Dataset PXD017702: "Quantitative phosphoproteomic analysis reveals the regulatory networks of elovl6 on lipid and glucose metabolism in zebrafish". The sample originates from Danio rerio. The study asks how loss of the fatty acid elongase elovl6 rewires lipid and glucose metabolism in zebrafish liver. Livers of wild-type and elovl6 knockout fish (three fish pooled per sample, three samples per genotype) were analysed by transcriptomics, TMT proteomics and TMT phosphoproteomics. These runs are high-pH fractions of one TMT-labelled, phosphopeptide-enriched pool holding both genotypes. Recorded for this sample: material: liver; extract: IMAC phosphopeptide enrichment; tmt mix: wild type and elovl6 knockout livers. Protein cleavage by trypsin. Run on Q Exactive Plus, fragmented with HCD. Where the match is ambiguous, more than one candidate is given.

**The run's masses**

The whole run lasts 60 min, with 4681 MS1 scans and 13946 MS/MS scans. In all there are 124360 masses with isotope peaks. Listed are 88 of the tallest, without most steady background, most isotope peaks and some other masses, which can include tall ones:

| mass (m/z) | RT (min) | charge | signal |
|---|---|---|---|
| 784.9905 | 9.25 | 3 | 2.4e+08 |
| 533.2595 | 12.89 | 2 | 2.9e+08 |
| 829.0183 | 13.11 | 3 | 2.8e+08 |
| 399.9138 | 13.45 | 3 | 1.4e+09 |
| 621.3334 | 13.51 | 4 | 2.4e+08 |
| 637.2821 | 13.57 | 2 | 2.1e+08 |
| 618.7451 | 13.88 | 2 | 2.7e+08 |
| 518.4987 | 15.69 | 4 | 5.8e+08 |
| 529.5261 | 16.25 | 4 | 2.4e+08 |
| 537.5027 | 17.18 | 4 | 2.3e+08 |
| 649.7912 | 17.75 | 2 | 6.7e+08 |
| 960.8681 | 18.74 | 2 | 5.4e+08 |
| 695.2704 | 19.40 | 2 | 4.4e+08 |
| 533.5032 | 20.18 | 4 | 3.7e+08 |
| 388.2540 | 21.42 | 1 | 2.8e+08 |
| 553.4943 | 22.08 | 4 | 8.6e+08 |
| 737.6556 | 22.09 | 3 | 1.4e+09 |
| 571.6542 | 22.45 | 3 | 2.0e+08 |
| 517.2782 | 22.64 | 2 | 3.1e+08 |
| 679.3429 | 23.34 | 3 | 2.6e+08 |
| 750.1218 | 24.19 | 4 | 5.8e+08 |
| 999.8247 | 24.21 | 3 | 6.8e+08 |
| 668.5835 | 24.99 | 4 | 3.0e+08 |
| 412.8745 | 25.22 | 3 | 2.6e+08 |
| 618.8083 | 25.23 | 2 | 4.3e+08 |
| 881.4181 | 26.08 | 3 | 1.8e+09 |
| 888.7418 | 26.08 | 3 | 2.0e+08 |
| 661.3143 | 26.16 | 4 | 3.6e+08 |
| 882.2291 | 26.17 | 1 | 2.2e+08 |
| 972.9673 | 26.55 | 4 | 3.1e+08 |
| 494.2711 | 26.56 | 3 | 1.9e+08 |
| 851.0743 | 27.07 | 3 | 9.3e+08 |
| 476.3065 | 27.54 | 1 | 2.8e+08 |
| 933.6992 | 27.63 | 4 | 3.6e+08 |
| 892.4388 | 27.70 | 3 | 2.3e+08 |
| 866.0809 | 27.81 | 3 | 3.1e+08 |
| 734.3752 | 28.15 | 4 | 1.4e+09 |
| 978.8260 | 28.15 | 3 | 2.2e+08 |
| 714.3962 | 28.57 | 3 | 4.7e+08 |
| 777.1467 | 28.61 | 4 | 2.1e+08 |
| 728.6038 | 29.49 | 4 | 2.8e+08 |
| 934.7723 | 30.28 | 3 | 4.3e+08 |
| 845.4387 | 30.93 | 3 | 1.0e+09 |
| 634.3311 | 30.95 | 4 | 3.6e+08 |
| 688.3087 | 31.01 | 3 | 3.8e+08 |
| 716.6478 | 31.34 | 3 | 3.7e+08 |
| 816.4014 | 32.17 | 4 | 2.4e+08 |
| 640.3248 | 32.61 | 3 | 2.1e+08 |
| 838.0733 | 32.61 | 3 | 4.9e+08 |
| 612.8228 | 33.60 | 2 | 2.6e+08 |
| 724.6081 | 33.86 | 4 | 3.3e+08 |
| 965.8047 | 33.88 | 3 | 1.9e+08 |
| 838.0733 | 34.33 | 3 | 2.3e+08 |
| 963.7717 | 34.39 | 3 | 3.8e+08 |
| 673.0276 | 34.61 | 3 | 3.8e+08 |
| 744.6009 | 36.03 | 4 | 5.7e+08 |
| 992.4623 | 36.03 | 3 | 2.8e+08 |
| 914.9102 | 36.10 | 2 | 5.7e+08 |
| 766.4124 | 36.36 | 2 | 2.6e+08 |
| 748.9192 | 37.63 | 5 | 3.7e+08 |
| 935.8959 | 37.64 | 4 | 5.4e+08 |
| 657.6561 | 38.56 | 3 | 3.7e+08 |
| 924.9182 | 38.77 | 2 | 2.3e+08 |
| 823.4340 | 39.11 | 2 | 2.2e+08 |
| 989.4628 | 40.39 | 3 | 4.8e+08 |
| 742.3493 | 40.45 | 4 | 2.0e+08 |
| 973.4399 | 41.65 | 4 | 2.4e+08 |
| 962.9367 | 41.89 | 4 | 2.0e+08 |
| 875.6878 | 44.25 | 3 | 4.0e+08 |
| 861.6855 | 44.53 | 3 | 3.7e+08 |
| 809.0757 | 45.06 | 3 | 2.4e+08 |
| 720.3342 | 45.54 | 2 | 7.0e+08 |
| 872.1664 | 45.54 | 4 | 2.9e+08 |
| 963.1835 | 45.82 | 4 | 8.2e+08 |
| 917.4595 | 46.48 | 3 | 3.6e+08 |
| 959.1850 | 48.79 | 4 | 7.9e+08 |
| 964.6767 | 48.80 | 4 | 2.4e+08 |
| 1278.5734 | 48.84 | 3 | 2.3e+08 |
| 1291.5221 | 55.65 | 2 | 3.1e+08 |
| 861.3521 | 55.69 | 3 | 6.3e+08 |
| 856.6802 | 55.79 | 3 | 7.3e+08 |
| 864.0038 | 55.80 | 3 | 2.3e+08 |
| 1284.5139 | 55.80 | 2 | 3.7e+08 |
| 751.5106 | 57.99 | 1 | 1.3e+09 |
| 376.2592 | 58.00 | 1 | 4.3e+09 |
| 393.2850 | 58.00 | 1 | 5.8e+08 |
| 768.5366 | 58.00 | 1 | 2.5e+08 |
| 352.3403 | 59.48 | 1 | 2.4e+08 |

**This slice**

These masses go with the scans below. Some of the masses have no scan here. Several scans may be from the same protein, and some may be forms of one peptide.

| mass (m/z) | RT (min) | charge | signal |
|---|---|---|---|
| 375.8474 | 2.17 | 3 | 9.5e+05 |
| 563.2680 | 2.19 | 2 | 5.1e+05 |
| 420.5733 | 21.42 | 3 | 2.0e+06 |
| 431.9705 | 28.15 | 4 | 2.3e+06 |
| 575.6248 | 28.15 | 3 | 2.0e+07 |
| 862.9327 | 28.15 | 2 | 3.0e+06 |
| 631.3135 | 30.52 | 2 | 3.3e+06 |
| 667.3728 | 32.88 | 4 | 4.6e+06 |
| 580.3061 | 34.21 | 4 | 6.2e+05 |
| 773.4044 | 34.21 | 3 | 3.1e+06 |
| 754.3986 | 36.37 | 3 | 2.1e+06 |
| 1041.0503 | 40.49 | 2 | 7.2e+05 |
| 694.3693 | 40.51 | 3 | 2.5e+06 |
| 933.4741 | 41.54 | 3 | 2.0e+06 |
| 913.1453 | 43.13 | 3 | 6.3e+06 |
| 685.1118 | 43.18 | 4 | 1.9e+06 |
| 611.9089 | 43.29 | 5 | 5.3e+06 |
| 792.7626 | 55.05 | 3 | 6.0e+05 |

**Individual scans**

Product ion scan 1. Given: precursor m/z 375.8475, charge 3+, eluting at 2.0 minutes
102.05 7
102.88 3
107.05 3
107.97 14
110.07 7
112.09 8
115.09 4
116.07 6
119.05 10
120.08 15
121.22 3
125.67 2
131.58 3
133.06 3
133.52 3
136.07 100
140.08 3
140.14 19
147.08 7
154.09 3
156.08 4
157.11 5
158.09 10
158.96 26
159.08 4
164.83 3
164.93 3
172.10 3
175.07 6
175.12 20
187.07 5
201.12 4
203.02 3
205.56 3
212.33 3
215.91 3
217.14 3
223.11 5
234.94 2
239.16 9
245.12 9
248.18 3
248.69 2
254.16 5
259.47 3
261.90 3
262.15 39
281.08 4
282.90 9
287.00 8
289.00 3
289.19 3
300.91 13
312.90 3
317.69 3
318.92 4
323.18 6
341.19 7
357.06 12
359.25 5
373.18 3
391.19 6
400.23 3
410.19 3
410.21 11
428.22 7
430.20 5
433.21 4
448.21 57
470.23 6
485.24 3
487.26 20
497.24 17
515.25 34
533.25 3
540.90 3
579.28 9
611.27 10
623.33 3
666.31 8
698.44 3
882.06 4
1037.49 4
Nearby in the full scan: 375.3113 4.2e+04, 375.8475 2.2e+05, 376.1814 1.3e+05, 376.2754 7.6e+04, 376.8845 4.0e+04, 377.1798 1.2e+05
Candidates, best first:
- RPSSSYGESR (99%)
Source protein: Nuclear receptor coactivator 5 isoform X1 (ncoa5, A0A8M2BDI8)
Fragment ions:
m/z 102.05: E immonium
m/z 112.09: R-17 immonium
m/z 131.58: y2^2+
m/z 136.07: Y immonium
m/z 147.08: int. SS-28
m/z 157.11: y1-18
m/z 158.09: y1-17
m/z 159.08: int. GE-28
m/z 175.07: int. SS
m/z 175.12: y1
m/z 187.07: int. GE
m/z 245.12: y2-17
m/z 254.16: b2
m/z 262.15: y2
m/z 323.18: b3-18
m/z 341.19: b3
m/z 373.18: y3-18
m/z 391.19: y3
m/z 400.23: a4
m/z 410.21: b4-18
m/z 428.22: b4
m/z 430.20: y4-18
m/z 448.21: y4
m/z 487.26: a5
m/z 497.24: b5-18
m/z 515.25: b5
m/z 611.27: y5

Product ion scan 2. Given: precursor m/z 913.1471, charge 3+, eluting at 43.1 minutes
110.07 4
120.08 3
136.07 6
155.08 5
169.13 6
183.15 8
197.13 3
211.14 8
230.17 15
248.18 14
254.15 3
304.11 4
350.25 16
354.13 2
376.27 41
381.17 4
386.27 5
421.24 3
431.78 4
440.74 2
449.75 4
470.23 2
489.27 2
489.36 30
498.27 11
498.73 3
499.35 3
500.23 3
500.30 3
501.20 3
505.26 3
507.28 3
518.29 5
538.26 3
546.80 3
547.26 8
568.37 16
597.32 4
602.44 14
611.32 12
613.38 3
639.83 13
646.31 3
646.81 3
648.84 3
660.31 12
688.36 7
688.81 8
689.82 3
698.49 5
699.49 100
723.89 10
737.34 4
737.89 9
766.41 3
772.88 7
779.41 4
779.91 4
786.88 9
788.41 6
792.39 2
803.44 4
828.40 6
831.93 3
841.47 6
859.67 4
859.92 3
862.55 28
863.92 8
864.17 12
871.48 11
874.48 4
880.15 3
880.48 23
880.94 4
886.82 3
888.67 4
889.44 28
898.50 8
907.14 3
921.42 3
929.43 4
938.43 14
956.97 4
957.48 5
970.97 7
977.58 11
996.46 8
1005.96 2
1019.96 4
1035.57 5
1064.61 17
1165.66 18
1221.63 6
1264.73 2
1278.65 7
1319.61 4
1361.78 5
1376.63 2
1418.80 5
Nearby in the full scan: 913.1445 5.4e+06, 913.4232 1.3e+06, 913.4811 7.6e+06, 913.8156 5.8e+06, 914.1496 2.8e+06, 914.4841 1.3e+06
Candidates, best first:
- (+229.16)-RLS(+79.97)GSEGPPEGPVTSDYPLLK(+229.16) (85%)
- (+229.16)-RLSGS(+79.97)EGPPEGPVTSDYPLLK(+229.16) (15%)
These differ only in where the modification sits.
Source protein: EH domain-binding protein 1-like 1b (ehbp1l1b, E7FDY6)
Fragment ions for the first candidate:
m/z 136.07: Y immonium
m/z 155.08: int. GP
m/z 169.13: int. PV-28
m/z 183.15: int. PL-28
m/z 197.13: int. PV
m/z 211.14: int. PL
m/z 230.17: intact tag
m/z 254.15: int. GPV
m/z 304.11: int. TSD
m/z 350.25: y4^2+
m/z 376.27: y1
m/z 381.17: int. EGPP
m/z 386.27: b1
m/z 421.24: b6-98^2+
m/z 431.78: y5^2+
m/z 449.75: b7-98^2+
m/z 470.23: b6^2+
m/z 489.36: y2
m/z 498.27: b8-98^2+
m/z 498.73: b7^2+
m/z 499.35: b2
m/z 500.23: int. PVTSD
m/z 538.26: b8-18^2+
m/z 546.80: b9-98^2+
m/z 547.26: b8^2+
m/z 568.37: b3-98
m/z 602.44: y3
m/z 611.32: b10-98^2+
m/z 639.83: b11-98^2+
m/z 660.31: b10^2+
m/z 688.36: b12-98^2+
m/z 699.49: y4
m/z 737.34: b12^2+
m/z 737.89: b13-98^2+
m/z 786.88: b13^2+
m/z 788.41: b14-98^2+
m/z 792.39: b5-18
m/z 828.40: b14-18^2+
m/z 831.93: b15-98^2+
m/z 841.47: b6-98
m/z 862.55: y5
m/z 871.48: y14^2+
m/z 880.48: precursor-98^3+
m/z 889.44: b16-98^2+
m/z 898.50: b7-98
m/z 907.14: precursor-18^3+
m/z 921.42: b6-18
m/z 929.43: b16-18^2+
m/z 938.43: b16^2+
m/z 970.97: b17-98^2+
m/z 977.58: y6
m/z 996.46: b7
m/z 1019.96: b17^2+
m/z 1064.61: y7
m/z 1165.66: y8
m/z 1221.63: b10-98
m/z 1264.73: y9
m/z 1278.65: b11-98
m/z 1319.61: b10
m/z 1361.78: y10
m/z 1376.63: b11
m/z 1418.80: y11

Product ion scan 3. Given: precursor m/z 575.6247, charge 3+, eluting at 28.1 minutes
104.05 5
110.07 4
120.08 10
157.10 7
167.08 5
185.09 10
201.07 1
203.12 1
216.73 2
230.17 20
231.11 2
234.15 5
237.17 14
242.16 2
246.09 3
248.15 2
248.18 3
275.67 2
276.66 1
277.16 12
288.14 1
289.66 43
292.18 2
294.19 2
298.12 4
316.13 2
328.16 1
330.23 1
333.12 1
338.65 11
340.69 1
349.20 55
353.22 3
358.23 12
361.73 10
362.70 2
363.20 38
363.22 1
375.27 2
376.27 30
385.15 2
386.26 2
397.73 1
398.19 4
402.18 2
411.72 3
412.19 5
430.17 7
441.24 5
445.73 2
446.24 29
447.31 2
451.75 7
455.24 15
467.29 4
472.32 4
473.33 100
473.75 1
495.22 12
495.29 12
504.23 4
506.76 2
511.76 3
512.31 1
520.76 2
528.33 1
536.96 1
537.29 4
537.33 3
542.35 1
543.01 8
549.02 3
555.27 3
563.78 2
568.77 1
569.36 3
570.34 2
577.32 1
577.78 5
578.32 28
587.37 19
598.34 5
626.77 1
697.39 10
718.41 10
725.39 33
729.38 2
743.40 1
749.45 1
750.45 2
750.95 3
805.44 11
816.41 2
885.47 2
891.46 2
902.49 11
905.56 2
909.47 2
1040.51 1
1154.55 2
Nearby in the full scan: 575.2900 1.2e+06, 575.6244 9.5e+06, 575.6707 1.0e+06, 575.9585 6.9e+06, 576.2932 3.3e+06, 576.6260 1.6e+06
Candidates, best first:
- (+229.16)-QHT(+79.97)FPSMNPK(+229.16) (99%)
Source protein: F-BAR domain only protein 2 isoform X1 (fcho2, A0AC58JJ61)
Fragment ions:
m/z 104.05: M immonium
m/z 110.07: H immonium
m/z 120.08: F immonium
m/z 157.10: int. PS-28
m/z 167.08: int. PS-18
m/z 185.09: int. PS
m/z 230.17: intact tag
m/z 237.17: y2^2+
m/z 246.09: int. MN
m/z 248.15: b2^2+
m/z 289.66: b3-98^2+
m/z 294.19: y3^2+
m/z 298.12: int. PSM-18
m/z 316.13: int. PSM
m/z 330.23: a1
m/z 333.12: int. SMN
m/z 338.65: b3^2+
m/z 358.23: b1
m/z 363.20: b4-98^2+
m/z 376.27: y1
m/z 411.72: b5-98^2+
m/z 412.19: b4^2+
m/z 430.17: int. PSMN
m/z 451.75: y6^2+
m/z 455.24: b6-98^2+
m/z 467.29: a2
m/z 473.33: y2
m/z 495.22: b6-18^2+
m/z 495.29: b2
m/z 504.23: b6^2+
m/z 520.76: b7-98^2+
m/z 569.36: y3-18
m/z 570.34: y3-17
m/z 577.78: b8-98^2+
m/z 578.32: b3-98
m/z 587.37: y3
m/z 626.77: b8^2+
m/z 718.41: y4
m/z 725.39: b4-98
m/z 805.44: y5
m/z 885.47: y6-17
m/z 902.49: y6
m/z 909.47: b6-98
m/z 1040.51: b7-98
m/z 1154.55: b8-98

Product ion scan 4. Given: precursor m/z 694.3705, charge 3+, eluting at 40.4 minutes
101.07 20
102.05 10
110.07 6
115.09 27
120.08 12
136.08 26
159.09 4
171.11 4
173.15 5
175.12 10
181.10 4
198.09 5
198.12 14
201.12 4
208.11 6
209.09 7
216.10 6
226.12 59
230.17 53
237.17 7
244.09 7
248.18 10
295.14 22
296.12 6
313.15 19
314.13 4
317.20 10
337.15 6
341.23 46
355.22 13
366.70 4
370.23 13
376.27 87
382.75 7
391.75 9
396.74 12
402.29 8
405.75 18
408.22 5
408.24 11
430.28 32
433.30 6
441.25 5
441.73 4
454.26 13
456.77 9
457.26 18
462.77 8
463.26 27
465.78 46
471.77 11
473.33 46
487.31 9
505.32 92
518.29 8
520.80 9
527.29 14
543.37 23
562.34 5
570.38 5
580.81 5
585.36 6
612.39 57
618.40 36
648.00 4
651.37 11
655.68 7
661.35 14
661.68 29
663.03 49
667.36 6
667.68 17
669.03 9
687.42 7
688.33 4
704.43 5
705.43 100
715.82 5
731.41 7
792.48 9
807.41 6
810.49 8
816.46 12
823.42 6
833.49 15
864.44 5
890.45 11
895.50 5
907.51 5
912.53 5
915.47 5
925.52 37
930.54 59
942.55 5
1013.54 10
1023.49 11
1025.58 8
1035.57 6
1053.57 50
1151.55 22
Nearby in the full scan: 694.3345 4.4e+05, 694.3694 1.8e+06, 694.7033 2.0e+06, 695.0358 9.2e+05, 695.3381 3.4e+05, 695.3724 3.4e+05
Candidates, best first:
- (+229.16)-SILS(+79.97)PTDQPQSLEK(+229.16) (99%)
Source protein: Mitotic interactor and substrate of PLK1 isoform X1 (misp, A0A0R4IHS7)
Fragment ions:
m/z 101.07: Q immonium
m/z 102.05: E immonium
m/z 198.09: int. QS-18
m/z 198.12: int. QP-28
m/z 201.12: int. SL
m/z 216.10: int. QS
m/z 226.12: int. QP
m/z 230.17: intact tag
m/z 244.09: int. DQ
m/z 295.14: int. PQS-18
m/z 296.12: int. PTD-18
m/z 313.15: int. PQS
m/z 314.13: int. PTD
m/z 317.20: b1
m/z 376.27: y1
m/z 402.29: a2
m/z 408.24: y5-18^2+
m/z 430.28: b2
m/z 456.77: y6-18^2+
m/z 457.26: y6-17^2+
m/z 465.78: y6^2+
m/z 487.31: y2-18
m/z 505.32: y2
m/z 520.80: y7-18^2+
m/z 543.37: b3
m/z 612.39: b4-98
m/z 618.40: y3
m/z 687.42: y4-18
m/z 705.43: y4
m/z 810.49: b6-98
m/z 816.46: y5-17
m/z 833.49: y5
m/z 890.45: b6-18
m/z 912.53: y6-18
m/z 925.52: b7-98
m/z 930.54: y6
m/z 1023.49: b7
m/z 1053.57: b8-98
m/z 1151.55: b8

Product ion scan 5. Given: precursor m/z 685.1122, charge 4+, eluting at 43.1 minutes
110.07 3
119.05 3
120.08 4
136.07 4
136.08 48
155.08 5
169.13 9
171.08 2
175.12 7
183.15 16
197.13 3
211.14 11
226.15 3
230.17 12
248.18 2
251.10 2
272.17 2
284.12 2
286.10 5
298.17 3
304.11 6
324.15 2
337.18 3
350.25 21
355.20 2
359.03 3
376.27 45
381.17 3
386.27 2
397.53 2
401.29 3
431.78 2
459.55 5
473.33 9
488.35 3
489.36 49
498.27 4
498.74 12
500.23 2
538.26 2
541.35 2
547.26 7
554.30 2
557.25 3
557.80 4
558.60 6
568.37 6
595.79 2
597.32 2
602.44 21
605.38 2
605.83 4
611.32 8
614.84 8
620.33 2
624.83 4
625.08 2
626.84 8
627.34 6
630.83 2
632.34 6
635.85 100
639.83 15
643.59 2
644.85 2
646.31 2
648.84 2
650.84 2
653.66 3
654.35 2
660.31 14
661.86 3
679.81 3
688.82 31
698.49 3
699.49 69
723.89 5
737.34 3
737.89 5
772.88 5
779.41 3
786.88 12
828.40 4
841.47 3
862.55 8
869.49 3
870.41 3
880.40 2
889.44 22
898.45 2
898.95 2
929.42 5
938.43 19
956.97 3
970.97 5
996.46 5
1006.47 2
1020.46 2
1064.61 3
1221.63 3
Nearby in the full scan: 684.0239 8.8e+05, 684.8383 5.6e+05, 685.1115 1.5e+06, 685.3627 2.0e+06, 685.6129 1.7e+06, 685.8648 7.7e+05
The same neutral mass as scan 2, in a different charge state and at about the same time. A modification may sit on another residue here, which would move the fragments between the two sites. Shared peaks include that scan's y1, y2, y3, y4, y4^2+, y5, y5^2+ and y7.
Candidates, best first:
- (+229.16)-RLSGS(+79.97)EGPPEGPVTSDYPLLK(+229.16) (65%)
- (+229.16)-RLS(+79.97)GSEGPPEGPVTSDYPLLK(+229.16) (35%)
These differ only in where the modification sits.
Source protein: EH domain-binding protein 1-like 1b (ehbp1l1b, E7FDY6)
Fragment ions for the first candidate:
m/z 136.08: Y immonium
m/z 155.08: int. GP
m/z 169.13: int. PV-28
m/z 183.15: int. PL-28
m/z 197.13: int. PV
m/z 211.14: int. PL
m/z 230.17: intact tag
m/z 284.12: int. EGP
m/z 286.10: int. TSD-18
m/z 298.17: int. PVT
m/z 304.11: int. TSD
m/z 324.15: int. PPE
m/z 350.25: y4^2+
m/z 355.20: int. GPVT
m/z 376.27: y1
m/z 381.17: int. EGPP
m/z 386.27: b1
m/z 431.78: y5^2+
m/z 489.36: y2
m/z 498.27: b8-98^2+
m/z 498.74: b7^2+
m/z 500.23: int. PVTSD
m/z 538.26: b8-18^2+
m/z 547.26: b8^2+
m/z 568.37: b3-18
m/z 595.79: b9^2+
m/z 602.44: y3
m/z 611.32: b10-98^2+
m/z 639.83: b11-98^2+
m/z 660.31: b10^2+
m/z 679.81: b11-18^2+
m/z 688.82: b11^2+
m/z 699.49: y4
m/z 737.34: b12^2+
m/z 737.89: b13-98^2+
m/z 786.88: b13^2+
m/z 828.40: b14-18^2+
m/z 841.47: b6-98
m/z 862.55: y5
m/z 889.44: b16-98^2+
m/z 929.42: b16-18^2+
m/z 938.43: b16^2+
m/z 970.97: b17-98^2+
m/z 996.46: b7
m/z 1064.61: y7
m/z 1221.63: b10-98

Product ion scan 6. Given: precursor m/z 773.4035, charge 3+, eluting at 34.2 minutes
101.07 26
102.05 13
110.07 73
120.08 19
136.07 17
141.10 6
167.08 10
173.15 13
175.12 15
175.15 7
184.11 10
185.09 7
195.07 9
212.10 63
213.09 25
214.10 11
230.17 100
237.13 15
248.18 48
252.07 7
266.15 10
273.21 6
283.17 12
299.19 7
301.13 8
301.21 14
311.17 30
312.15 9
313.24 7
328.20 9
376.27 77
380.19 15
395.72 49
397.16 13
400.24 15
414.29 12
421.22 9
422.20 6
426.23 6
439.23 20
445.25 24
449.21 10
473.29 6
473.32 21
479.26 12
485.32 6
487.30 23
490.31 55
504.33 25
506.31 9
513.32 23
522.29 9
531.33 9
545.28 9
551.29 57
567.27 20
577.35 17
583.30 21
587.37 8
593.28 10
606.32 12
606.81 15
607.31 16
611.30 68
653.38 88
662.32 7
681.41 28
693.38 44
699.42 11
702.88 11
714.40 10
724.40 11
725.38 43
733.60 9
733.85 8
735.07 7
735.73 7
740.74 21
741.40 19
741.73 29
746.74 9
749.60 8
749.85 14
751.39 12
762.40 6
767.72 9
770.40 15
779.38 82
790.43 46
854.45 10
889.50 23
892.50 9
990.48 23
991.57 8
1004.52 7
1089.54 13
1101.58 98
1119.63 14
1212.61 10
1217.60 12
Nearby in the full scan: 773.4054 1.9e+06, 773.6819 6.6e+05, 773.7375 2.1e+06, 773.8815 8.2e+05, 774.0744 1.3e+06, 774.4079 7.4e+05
Candidates, best first:
- (+229.16)-S(+79.97)TIPAPNVQPDVHYNK(+229.16) (98%)
Source protein: aldehyde dehydrogenase (NAD(+)) (aldh2.1, Q7SXU3)
Fragment ions:
m/z 101.07: Q immonium
m/z 110.07: H immonium
m/z 136.07: Y immonium
m/z 184.11: int. PN-28
m/z 185.09: int. PD-28
m/z 212.10: int. PN
m/z 213.09: int. PD
m/z 230.17: intact tag
m/z 237.13: int. VH
m/z 266.15: int. PAP
m/z 301.13: int. HY
m/z 311.17: int. PNV
m/z 312.15: int. PDV
m/z 376.27: y1
m/z 380.19: int. PAPN
m/z 395.72: y4^2+
m/z 397.16: b1
m/z 400.24: b2-98
m/z 439.23: int. PNVQ
m/z 445.25: y5^2+
m/z 449.21: int. PDVH
m/z 473.29: y2-17
m/z 479.26: int. PAPNV
m/z 490.31: y2
m/z 513.32: b3-98
m/z 551.29: y7^2+
m/z 583.30: a3
m/z 593.28: b3-18
m/z 606.32: y8-18^2+
m/z 606.81: y8-17^2+
m/z 607.31: int. PAPNVQ
m/z 611.30: b3
m/z 653.38: y3
m/z 681.41: b5-98
m/z 740.74: precursor-98^3+
m/z 751.39: a5
m/z 767.72: precursor-17^3+
m/z 770.40: y11^2+
m/z 779.38: b5
m/z 790.43: y4
m/z 854.45: y13^2+
m/z 889.50: y5
m/z 892.50: b7-98
m/z 990.48: b7
m/z 991.57: b8-98
m/z 1004.52: y6
m/z 1089.54: b8
m/z 1101.58: y7
m/z 1119.63: b9-98
m/z 1212.61: y8-17
m/z 1217.60: b9

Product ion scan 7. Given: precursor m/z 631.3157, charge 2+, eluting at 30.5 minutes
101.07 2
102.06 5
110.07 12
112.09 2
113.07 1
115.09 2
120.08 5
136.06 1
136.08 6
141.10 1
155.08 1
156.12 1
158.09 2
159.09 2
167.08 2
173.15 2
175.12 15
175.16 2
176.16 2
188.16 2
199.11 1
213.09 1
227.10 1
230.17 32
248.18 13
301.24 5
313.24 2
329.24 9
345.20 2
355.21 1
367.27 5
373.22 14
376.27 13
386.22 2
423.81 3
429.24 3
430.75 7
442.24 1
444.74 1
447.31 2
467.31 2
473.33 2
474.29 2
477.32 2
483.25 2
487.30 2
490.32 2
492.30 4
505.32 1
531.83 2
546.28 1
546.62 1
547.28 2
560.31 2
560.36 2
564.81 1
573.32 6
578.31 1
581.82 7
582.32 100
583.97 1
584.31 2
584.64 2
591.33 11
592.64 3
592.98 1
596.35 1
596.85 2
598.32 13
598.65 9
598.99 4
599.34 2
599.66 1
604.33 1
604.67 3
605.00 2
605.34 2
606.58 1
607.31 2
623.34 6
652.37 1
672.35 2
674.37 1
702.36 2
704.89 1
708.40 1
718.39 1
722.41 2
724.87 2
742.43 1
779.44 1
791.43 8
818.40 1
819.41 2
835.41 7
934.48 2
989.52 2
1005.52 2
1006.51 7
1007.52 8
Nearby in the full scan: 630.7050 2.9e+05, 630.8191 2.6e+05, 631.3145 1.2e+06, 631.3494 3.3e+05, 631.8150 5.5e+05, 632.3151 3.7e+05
Candidates, best first:
- (+229.16)-VYMVS(+79.97)PTR (99%)
Source protein: Mitotic interactor and substrate of PLK1 isoform X1 (misp, A0A0R4IHS7)
Fragment ions:
m/z 112.09: R-17 immonium
m/z 136.08: Y immonium
m/z 158.09: y1-17
m/z 175.12: y1
m/z 199.11: int. PT
m/z 230.17: intact tag
m/z 301.24: a1
m/z 329.24: b1
m/z 355.21: y3-18
m/z 373.22: y3
m/z 442.24: y4-98
m/z 474.29: b2-18
m/z 492.30: b2
m/z 582.32: precursor-98^2+
m/z 623.34: b3
m/z 672.35: y6-98
m/z 722.41: b4
m/z 791.43: b5-98
m/z 835.41: y7-98
m/z 989.52: b7-98

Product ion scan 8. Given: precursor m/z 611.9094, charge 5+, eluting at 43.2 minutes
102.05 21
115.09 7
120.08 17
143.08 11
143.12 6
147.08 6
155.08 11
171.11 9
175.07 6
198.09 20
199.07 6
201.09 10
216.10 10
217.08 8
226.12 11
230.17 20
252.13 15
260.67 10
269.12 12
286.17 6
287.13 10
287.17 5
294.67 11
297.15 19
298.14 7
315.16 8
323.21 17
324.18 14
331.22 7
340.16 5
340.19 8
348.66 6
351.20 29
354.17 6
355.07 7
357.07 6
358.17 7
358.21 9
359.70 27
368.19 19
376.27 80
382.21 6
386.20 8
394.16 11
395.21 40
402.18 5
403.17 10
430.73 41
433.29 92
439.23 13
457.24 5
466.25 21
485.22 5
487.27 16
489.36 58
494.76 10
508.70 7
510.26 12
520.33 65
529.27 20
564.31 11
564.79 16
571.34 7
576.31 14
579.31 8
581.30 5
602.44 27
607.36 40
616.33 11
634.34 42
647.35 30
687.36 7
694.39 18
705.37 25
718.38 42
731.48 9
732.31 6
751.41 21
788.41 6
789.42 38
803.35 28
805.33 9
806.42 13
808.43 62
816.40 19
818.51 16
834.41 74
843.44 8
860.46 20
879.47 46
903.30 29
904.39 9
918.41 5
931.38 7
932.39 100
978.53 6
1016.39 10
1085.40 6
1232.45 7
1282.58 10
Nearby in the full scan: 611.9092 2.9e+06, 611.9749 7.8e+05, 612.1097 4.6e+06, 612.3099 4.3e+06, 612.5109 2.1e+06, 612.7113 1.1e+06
Candidates, best first:
- (+229.16)-TS(+79.97)SFAEPPGVPGAAAAAAGSAVAGGSSSGK(+229.16) (55%)
- (+229.16)-TSS(+79.97)FAEPPGVPGAAAAAAGSAVAGGSSSGK(+229.16) (45%)
These differ only in where the modification sits.
Source protein: [tau protein] kinase (gsk3ab, Q9YH61)
Fragment ions for the first candidate:
m/z 102.05: E immonium
m/z 115.09: int. AA-28
m/z 120.08: F immonium
m/z 143.08: int. AA
m/z 143.12: int. AV-28
m/z 147.08: int. SS-28
m/z 155.08: int. PG
m/z 171.11: int. AV
m/z 175.07: int. SS
m/z 198.09: int. AGS-18
m/z 201.09: int. AE
m/z 216.10: int. AGS
m/z 226.12: int. PGA
m/z 230.17: intact tag
m/z 252.13: int. PPG
m/z 260.67: y3^2+
m/z 287.13: int. AAGS
m/z 297.15: int. PGAA
m/z 298.14: int. AEP
m/z 315.16: int. GSAV
m/z 331.22: b1
m/z 351.20: int. PPGV
m/z 368.19: int. PGAAA
m/z 376.27: y1
m/z 433.29: y2
m/z 439.23: int. PGAAAA
m/z 487.27: b3-98
m/z 520.33: y3
m/z 607.36: y4
m/z 634.34: b4-98
m/z 694.39: y5
m/z 705.37: b5-98
m/z 732.31: b4
m/z 751.41: y6
m/z 803.35: b5
m/z 808.43: y7
m/z 834.41: b6-98
m/z 879.47: y8
m/z 904.39: a6
m/z 932.39: b6
m/z 978.53: y9
m/z 1282.58: b10

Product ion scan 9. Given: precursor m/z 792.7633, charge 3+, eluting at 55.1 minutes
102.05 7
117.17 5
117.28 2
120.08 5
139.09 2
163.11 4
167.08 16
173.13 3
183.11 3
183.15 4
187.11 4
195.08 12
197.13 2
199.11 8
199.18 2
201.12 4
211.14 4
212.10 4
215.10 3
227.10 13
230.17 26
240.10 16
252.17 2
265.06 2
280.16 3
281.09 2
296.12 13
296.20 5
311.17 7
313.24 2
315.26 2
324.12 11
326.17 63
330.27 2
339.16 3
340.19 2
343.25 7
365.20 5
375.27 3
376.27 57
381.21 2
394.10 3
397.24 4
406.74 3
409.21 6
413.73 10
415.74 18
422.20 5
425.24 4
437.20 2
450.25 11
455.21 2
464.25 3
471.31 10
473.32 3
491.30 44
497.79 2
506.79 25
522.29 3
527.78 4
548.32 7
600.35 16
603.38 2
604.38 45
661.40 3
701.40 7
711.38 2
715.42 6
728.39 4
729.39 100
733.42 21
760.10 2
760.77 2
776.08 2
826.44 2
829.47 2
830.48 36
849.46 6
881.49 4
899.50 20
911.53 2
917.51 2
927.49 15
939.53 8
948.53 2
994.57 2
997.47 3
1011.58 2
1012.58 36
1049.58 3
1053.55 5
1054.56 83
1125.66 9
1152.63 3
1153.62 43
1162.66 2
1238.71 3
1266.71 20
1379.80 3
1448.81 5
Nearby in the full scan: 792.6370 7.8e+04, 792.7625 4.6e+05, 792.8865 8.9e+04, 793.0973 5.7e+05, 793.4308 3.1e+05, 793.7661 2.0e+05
Candidates, best first:
- (+229.16)-LQEEPLDVILS(+79.97)PELDK(+229.16) (99%)
Source protein: Histone-lysine N-methyltransferase 2C (kmt2ca, A0A8M2B9E0)
Fragment ions:
m/z 102.05: E immonium
m/z 183.15: int. PL-28
m/z 187.11: int. DV-28
m/z 199.11: int. EP-28
m/z 211.14: int. PL
m/z 215.10: int. DV
m/z 227.10: int. EP
m/z 230.17: intact tag
m/z 265.06: int. S(+79.97)P
m/z 281.09: int. LS(+79.97)
m/z 315.26: a1
m/z 326.17: int. PLD
m/z 340.19: int. EPL
m/z 343.25: b1
m/z 376.27: y1
m/z 394.10: int. S(+79.97)PE
m/z 406.74: y5-18^2+
m/z 415.74: y5^2+
m/z 425.24: int. PLDV
m/z 450.25: y6-98^2+
m/z 455.21: int. EPLD
m/z 471.31: b2
m/z 491.30: y2
m/z 506.79: y7-98^2+
m/z 600.35: b3
m/z 604.38: y3
m/z 701.40: a4
m/z 711.38: b4-18
m/z 715.42: y4-18
m/z 729.39: b4
m/z 733.42: y4
m/z 760.10: precursor-98^3+
m/z 826.44: b5
m/z 830.48: y5
m/z 899.50: y6-98
m/z 911.53: a6
m/z 939.53: b6
m/z 997.47: y6
m/z 1012.58: y7-98
m/z 1054.56: b7
m/z 1125.66: y8-98
m/z 1153.62: b8
m/z 1238.71: a9
m/z 1266.71: b9
m/z 1379.80: b10
m/z 1448.81: b11-98

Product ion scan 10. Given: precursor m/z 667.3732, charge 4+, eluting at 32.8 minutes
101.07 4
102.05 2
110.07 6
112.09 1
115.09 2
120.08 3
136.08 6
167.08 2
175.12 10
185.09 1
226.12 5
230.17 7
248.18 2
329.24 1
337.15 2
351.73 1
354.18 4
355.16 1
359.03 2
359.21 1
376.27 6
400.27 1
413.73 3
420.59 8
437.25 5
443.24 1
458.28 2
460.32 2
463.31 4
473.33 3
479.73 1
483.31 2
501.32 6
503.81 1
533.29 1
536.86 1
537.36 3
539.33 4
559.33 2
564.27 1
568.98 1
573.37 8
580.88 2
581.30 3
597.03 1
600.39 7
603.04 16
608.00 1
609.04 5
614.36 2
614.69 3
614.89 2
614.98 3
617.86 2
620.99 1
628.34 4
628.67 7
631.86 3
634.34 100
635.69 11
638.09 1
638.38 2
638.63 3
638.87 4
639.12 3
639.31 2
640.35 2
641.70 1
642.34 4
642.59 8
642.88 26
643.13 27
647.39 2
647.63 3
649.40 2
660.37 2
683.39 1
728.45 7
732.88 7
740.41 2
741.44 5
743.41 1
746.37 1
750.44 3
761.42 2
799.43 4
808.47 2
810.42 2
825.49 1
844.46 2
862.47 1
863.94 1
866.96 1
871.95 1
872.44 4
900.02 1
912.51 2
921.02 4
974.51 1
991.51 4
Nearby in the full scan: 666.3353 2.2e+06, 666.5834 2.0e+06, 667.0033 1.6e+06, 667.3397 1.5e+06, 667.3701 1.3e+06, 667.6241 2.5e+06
Candidates, best first:
- (+229.16)-VATVQPQSSIS(+79.97)PRPTLRPPVAR (45%)
- (+229.16)-VATVQPQSS(+79.97)ISPRPTLRPPVAR (20%)
- (+229.16)-VATVQPQS(+79.97)SISPRPTLRPPVAR (20%)
These differ only in where the modification sits.
Source protein: Nuclear receptor coactivator 5 isoform X1 (ncoa5, A0A8M2BDI8)
Fragment ions for the first candidate:
m/z 101.07: Q immonium
m/z 112.09: R-17 immonium
m/z 175.12: y1
m/z 230.17: intact tag
m/z 329.24: b1
m/z 400.27: b2
m/z 420.59: y11^3+
m/z 473.33: a3
m/z 483.31: b3-18
m/z 501.32: b3
m/z 503.81: y9^2+
m/z 539.33: y5
m/z 600.39: b4
m/z 642.88: precursor-98^4+
m/z 643.13: precursor-98^4+ isotope
m/z 728.45: b5
m/z 761.42: y13-18^2+
m/z 808.47: b6-17
m/z 921.02: y17-98^2+

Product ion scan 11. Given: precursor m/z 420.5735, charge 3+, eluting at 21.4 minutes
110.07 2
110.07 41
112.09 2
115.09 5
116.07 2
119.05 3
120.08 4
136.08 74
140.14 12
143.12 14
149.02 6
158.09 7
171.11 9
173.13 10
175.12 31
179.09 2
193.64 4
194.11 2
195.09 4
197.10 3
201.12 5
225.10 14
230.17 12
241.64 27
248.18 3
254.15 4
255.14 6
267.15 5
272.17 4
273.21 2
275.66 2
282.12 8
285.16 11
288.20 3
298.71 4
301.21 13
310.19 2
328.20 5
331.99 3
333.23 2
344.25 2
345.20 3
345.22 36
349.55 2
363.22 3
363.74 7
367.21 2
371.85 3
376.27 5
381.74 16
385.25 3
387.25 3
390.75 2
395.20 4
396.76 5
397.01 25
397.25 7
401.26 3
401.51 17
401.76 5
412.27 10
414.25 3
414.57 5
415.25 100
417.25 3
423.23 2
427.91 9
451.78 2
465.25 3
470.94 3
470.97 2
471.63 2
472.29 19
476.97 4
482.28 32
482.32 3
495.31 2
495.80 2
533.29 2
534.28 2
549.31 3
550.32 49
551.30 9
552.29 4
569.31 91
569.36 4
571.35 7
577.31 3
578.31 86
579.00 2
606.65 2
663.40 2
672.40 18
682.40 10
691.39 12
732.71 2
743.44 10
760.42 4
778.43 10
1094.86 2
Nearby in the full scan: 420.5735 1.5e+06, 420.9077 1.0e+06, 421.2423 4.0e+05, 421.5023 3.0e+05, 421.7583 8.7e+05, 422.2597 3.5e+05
Candidates, best first:
- (+229.16)-ANYISHGLR (99%)
Source protein: aldehyde dehydrogenase (NAD(+)) (aldh2.1, Q7SXU3)
Fragment ions:
m/z 110.07: H immonium
m/z 112.09: R-17 immonium
m/z 136.08: Y immonium
m/z 143.12: int. GL-28
m/z 158.09: y1-17
m/z 171.11: int. GL
m/z 173.13: int. IS-28
m/z 175.12: y1
m/z 195.09: int. HG
m/z 197.10: int. SH-28
m/z 201.12: int. IS
m/z 225.10: int. SH
m/z 230.17: intact tag
m/z 241.64: y4^2+
m/z 273.21: a1
m/z 282.12: int. SHG
m/z 285.16: y5^2+
m/z 288.20: y2
m/z 301.21: b1
m/z 328.20: y3-17
m/z 345.22: y3
m/z 387.25: a2
m/z 395.20: int. ISHG
m/z 414.57: precursor-18^3+
m/z 415.25: b2
m/z 423.23: y7^2+
m/z 465.25: y4-17
m/z 482.28: y4
m/z 550.32: a3
m/z 551.30: y5-18
m/z 552.29: y5-17
m/z 569.31: y5
m/z 578.31: b3
m/z 663.40: a4
m/z 682.40: y6
m/z 691.39: b4
m/z 760.42: b5-18
m/z 778.43: b5

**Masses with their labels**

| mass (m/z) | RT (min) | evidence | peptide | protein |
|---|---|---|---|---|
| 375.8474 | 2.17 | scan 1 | RPSSSYGESR | ncoa5 |
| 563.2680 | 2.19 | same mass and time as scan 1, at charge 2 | RPSSSYGESR | ncoa5 |
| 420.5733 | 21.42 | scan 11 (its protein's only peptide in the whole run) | (+229.16)-ANYISHGLR | aldh2.1 (rests on one peptide) |
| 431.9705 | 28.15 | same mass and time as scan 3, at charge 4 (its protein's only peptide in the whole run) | (+229.16)-QHT(+79.97)FPSMNPK(+229.16) | fcho2 (rests on one peptide) |
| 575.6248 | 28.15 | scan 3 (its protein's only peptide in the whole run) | (+229.16)-QHT(+79.97)FPSMNPK(+229.16) | fcho2 (rests on one peptide) |
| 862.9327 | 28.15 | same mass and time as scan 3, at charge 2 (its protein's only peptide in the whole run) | (+229.16)-QHT(+79.97)FPSMNPK(+229.16) | fcho2 (rests on one peptide) |
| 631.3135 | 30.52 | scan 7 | (+229.16)-VYMVS(+79.97)PTR | misp |
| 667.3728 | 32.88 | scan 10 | (+229.16)-VATVQPQSSIS(+79.97)PRPTLRPPVAR (site uncertain) | ncoa5 |
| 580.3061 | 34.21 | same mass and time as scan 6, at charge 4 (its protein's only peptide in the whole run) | (+229.16)-S(+79.97)TIPAPNVQPDVHYNK(+229.16) | aldh2.1 (rests on one peptide) |
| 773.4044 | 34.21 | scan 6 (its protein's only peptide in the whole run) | (+229.16)-S(+79.97)TIPAPNVQPDVHYNK(+229.16) | aldh2.1 (rests on one peptide) |
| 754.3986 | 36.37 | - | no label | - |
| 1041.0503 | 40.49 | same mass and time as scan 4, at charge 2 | (+229.16)-SILS(+79.97)PTDQPQSLEK(+229.16) | misp |
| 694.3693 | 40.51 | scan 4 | (+229.16)-SILS(+79.97)PTDQPQSLEK(+229.16) | misp |
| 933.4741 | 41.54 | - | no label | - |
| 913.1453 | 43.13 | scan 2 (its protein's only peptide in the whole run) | (+229.16)-RLS(+79.97)GSEGPPEGPVTSDYPLLK(+229.16) (site uncertain) | ehbp1l1b (rests on one peptide) |
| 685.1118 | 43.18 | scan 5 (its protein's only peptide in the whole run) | (+229.16)-RLSGS(+79.97)EGPPEGPVTSDYPLLK(+229.16) (site uncertain) | ehbp1l1b (rests on one peptide) |
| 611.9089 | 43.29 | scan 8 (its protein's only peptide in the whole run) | (+229.16)-TS(+79.97)SFAEPPGVPGAAAAAAGSAVAGGSSSGK(+229.16) (site uncertain) | gsk3ab (rests on one peptide) |
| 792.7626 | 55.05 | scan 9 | (+229.16)-LQEEPLDVILS(+79.97)PELDK(+229.16) | kmt2ca |

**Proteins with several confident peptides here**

- Scans 1 and 10: 2 peptides of Nuclear receptor coactivator 5 isoform X1 (ncoa5, A0A8M2BDI8). These scans cover residues 111-120 and 526-547 of its 622 residues.
- Scans 4 and 7: 2 peptides of Mitotic interactor and substrate of PLK1 isoform X1 (misp, A0A0R4IHS7). These scans cover residues 92-105 and 202-209 of its 928 residues.
- Scans 6 and 11: 2 peptides of aldehyde dehydrogenase (NAD(+)) (aldh2.1, Q7SXU3). These scans cover residues 22-37 and 455-463 of its 516 residues.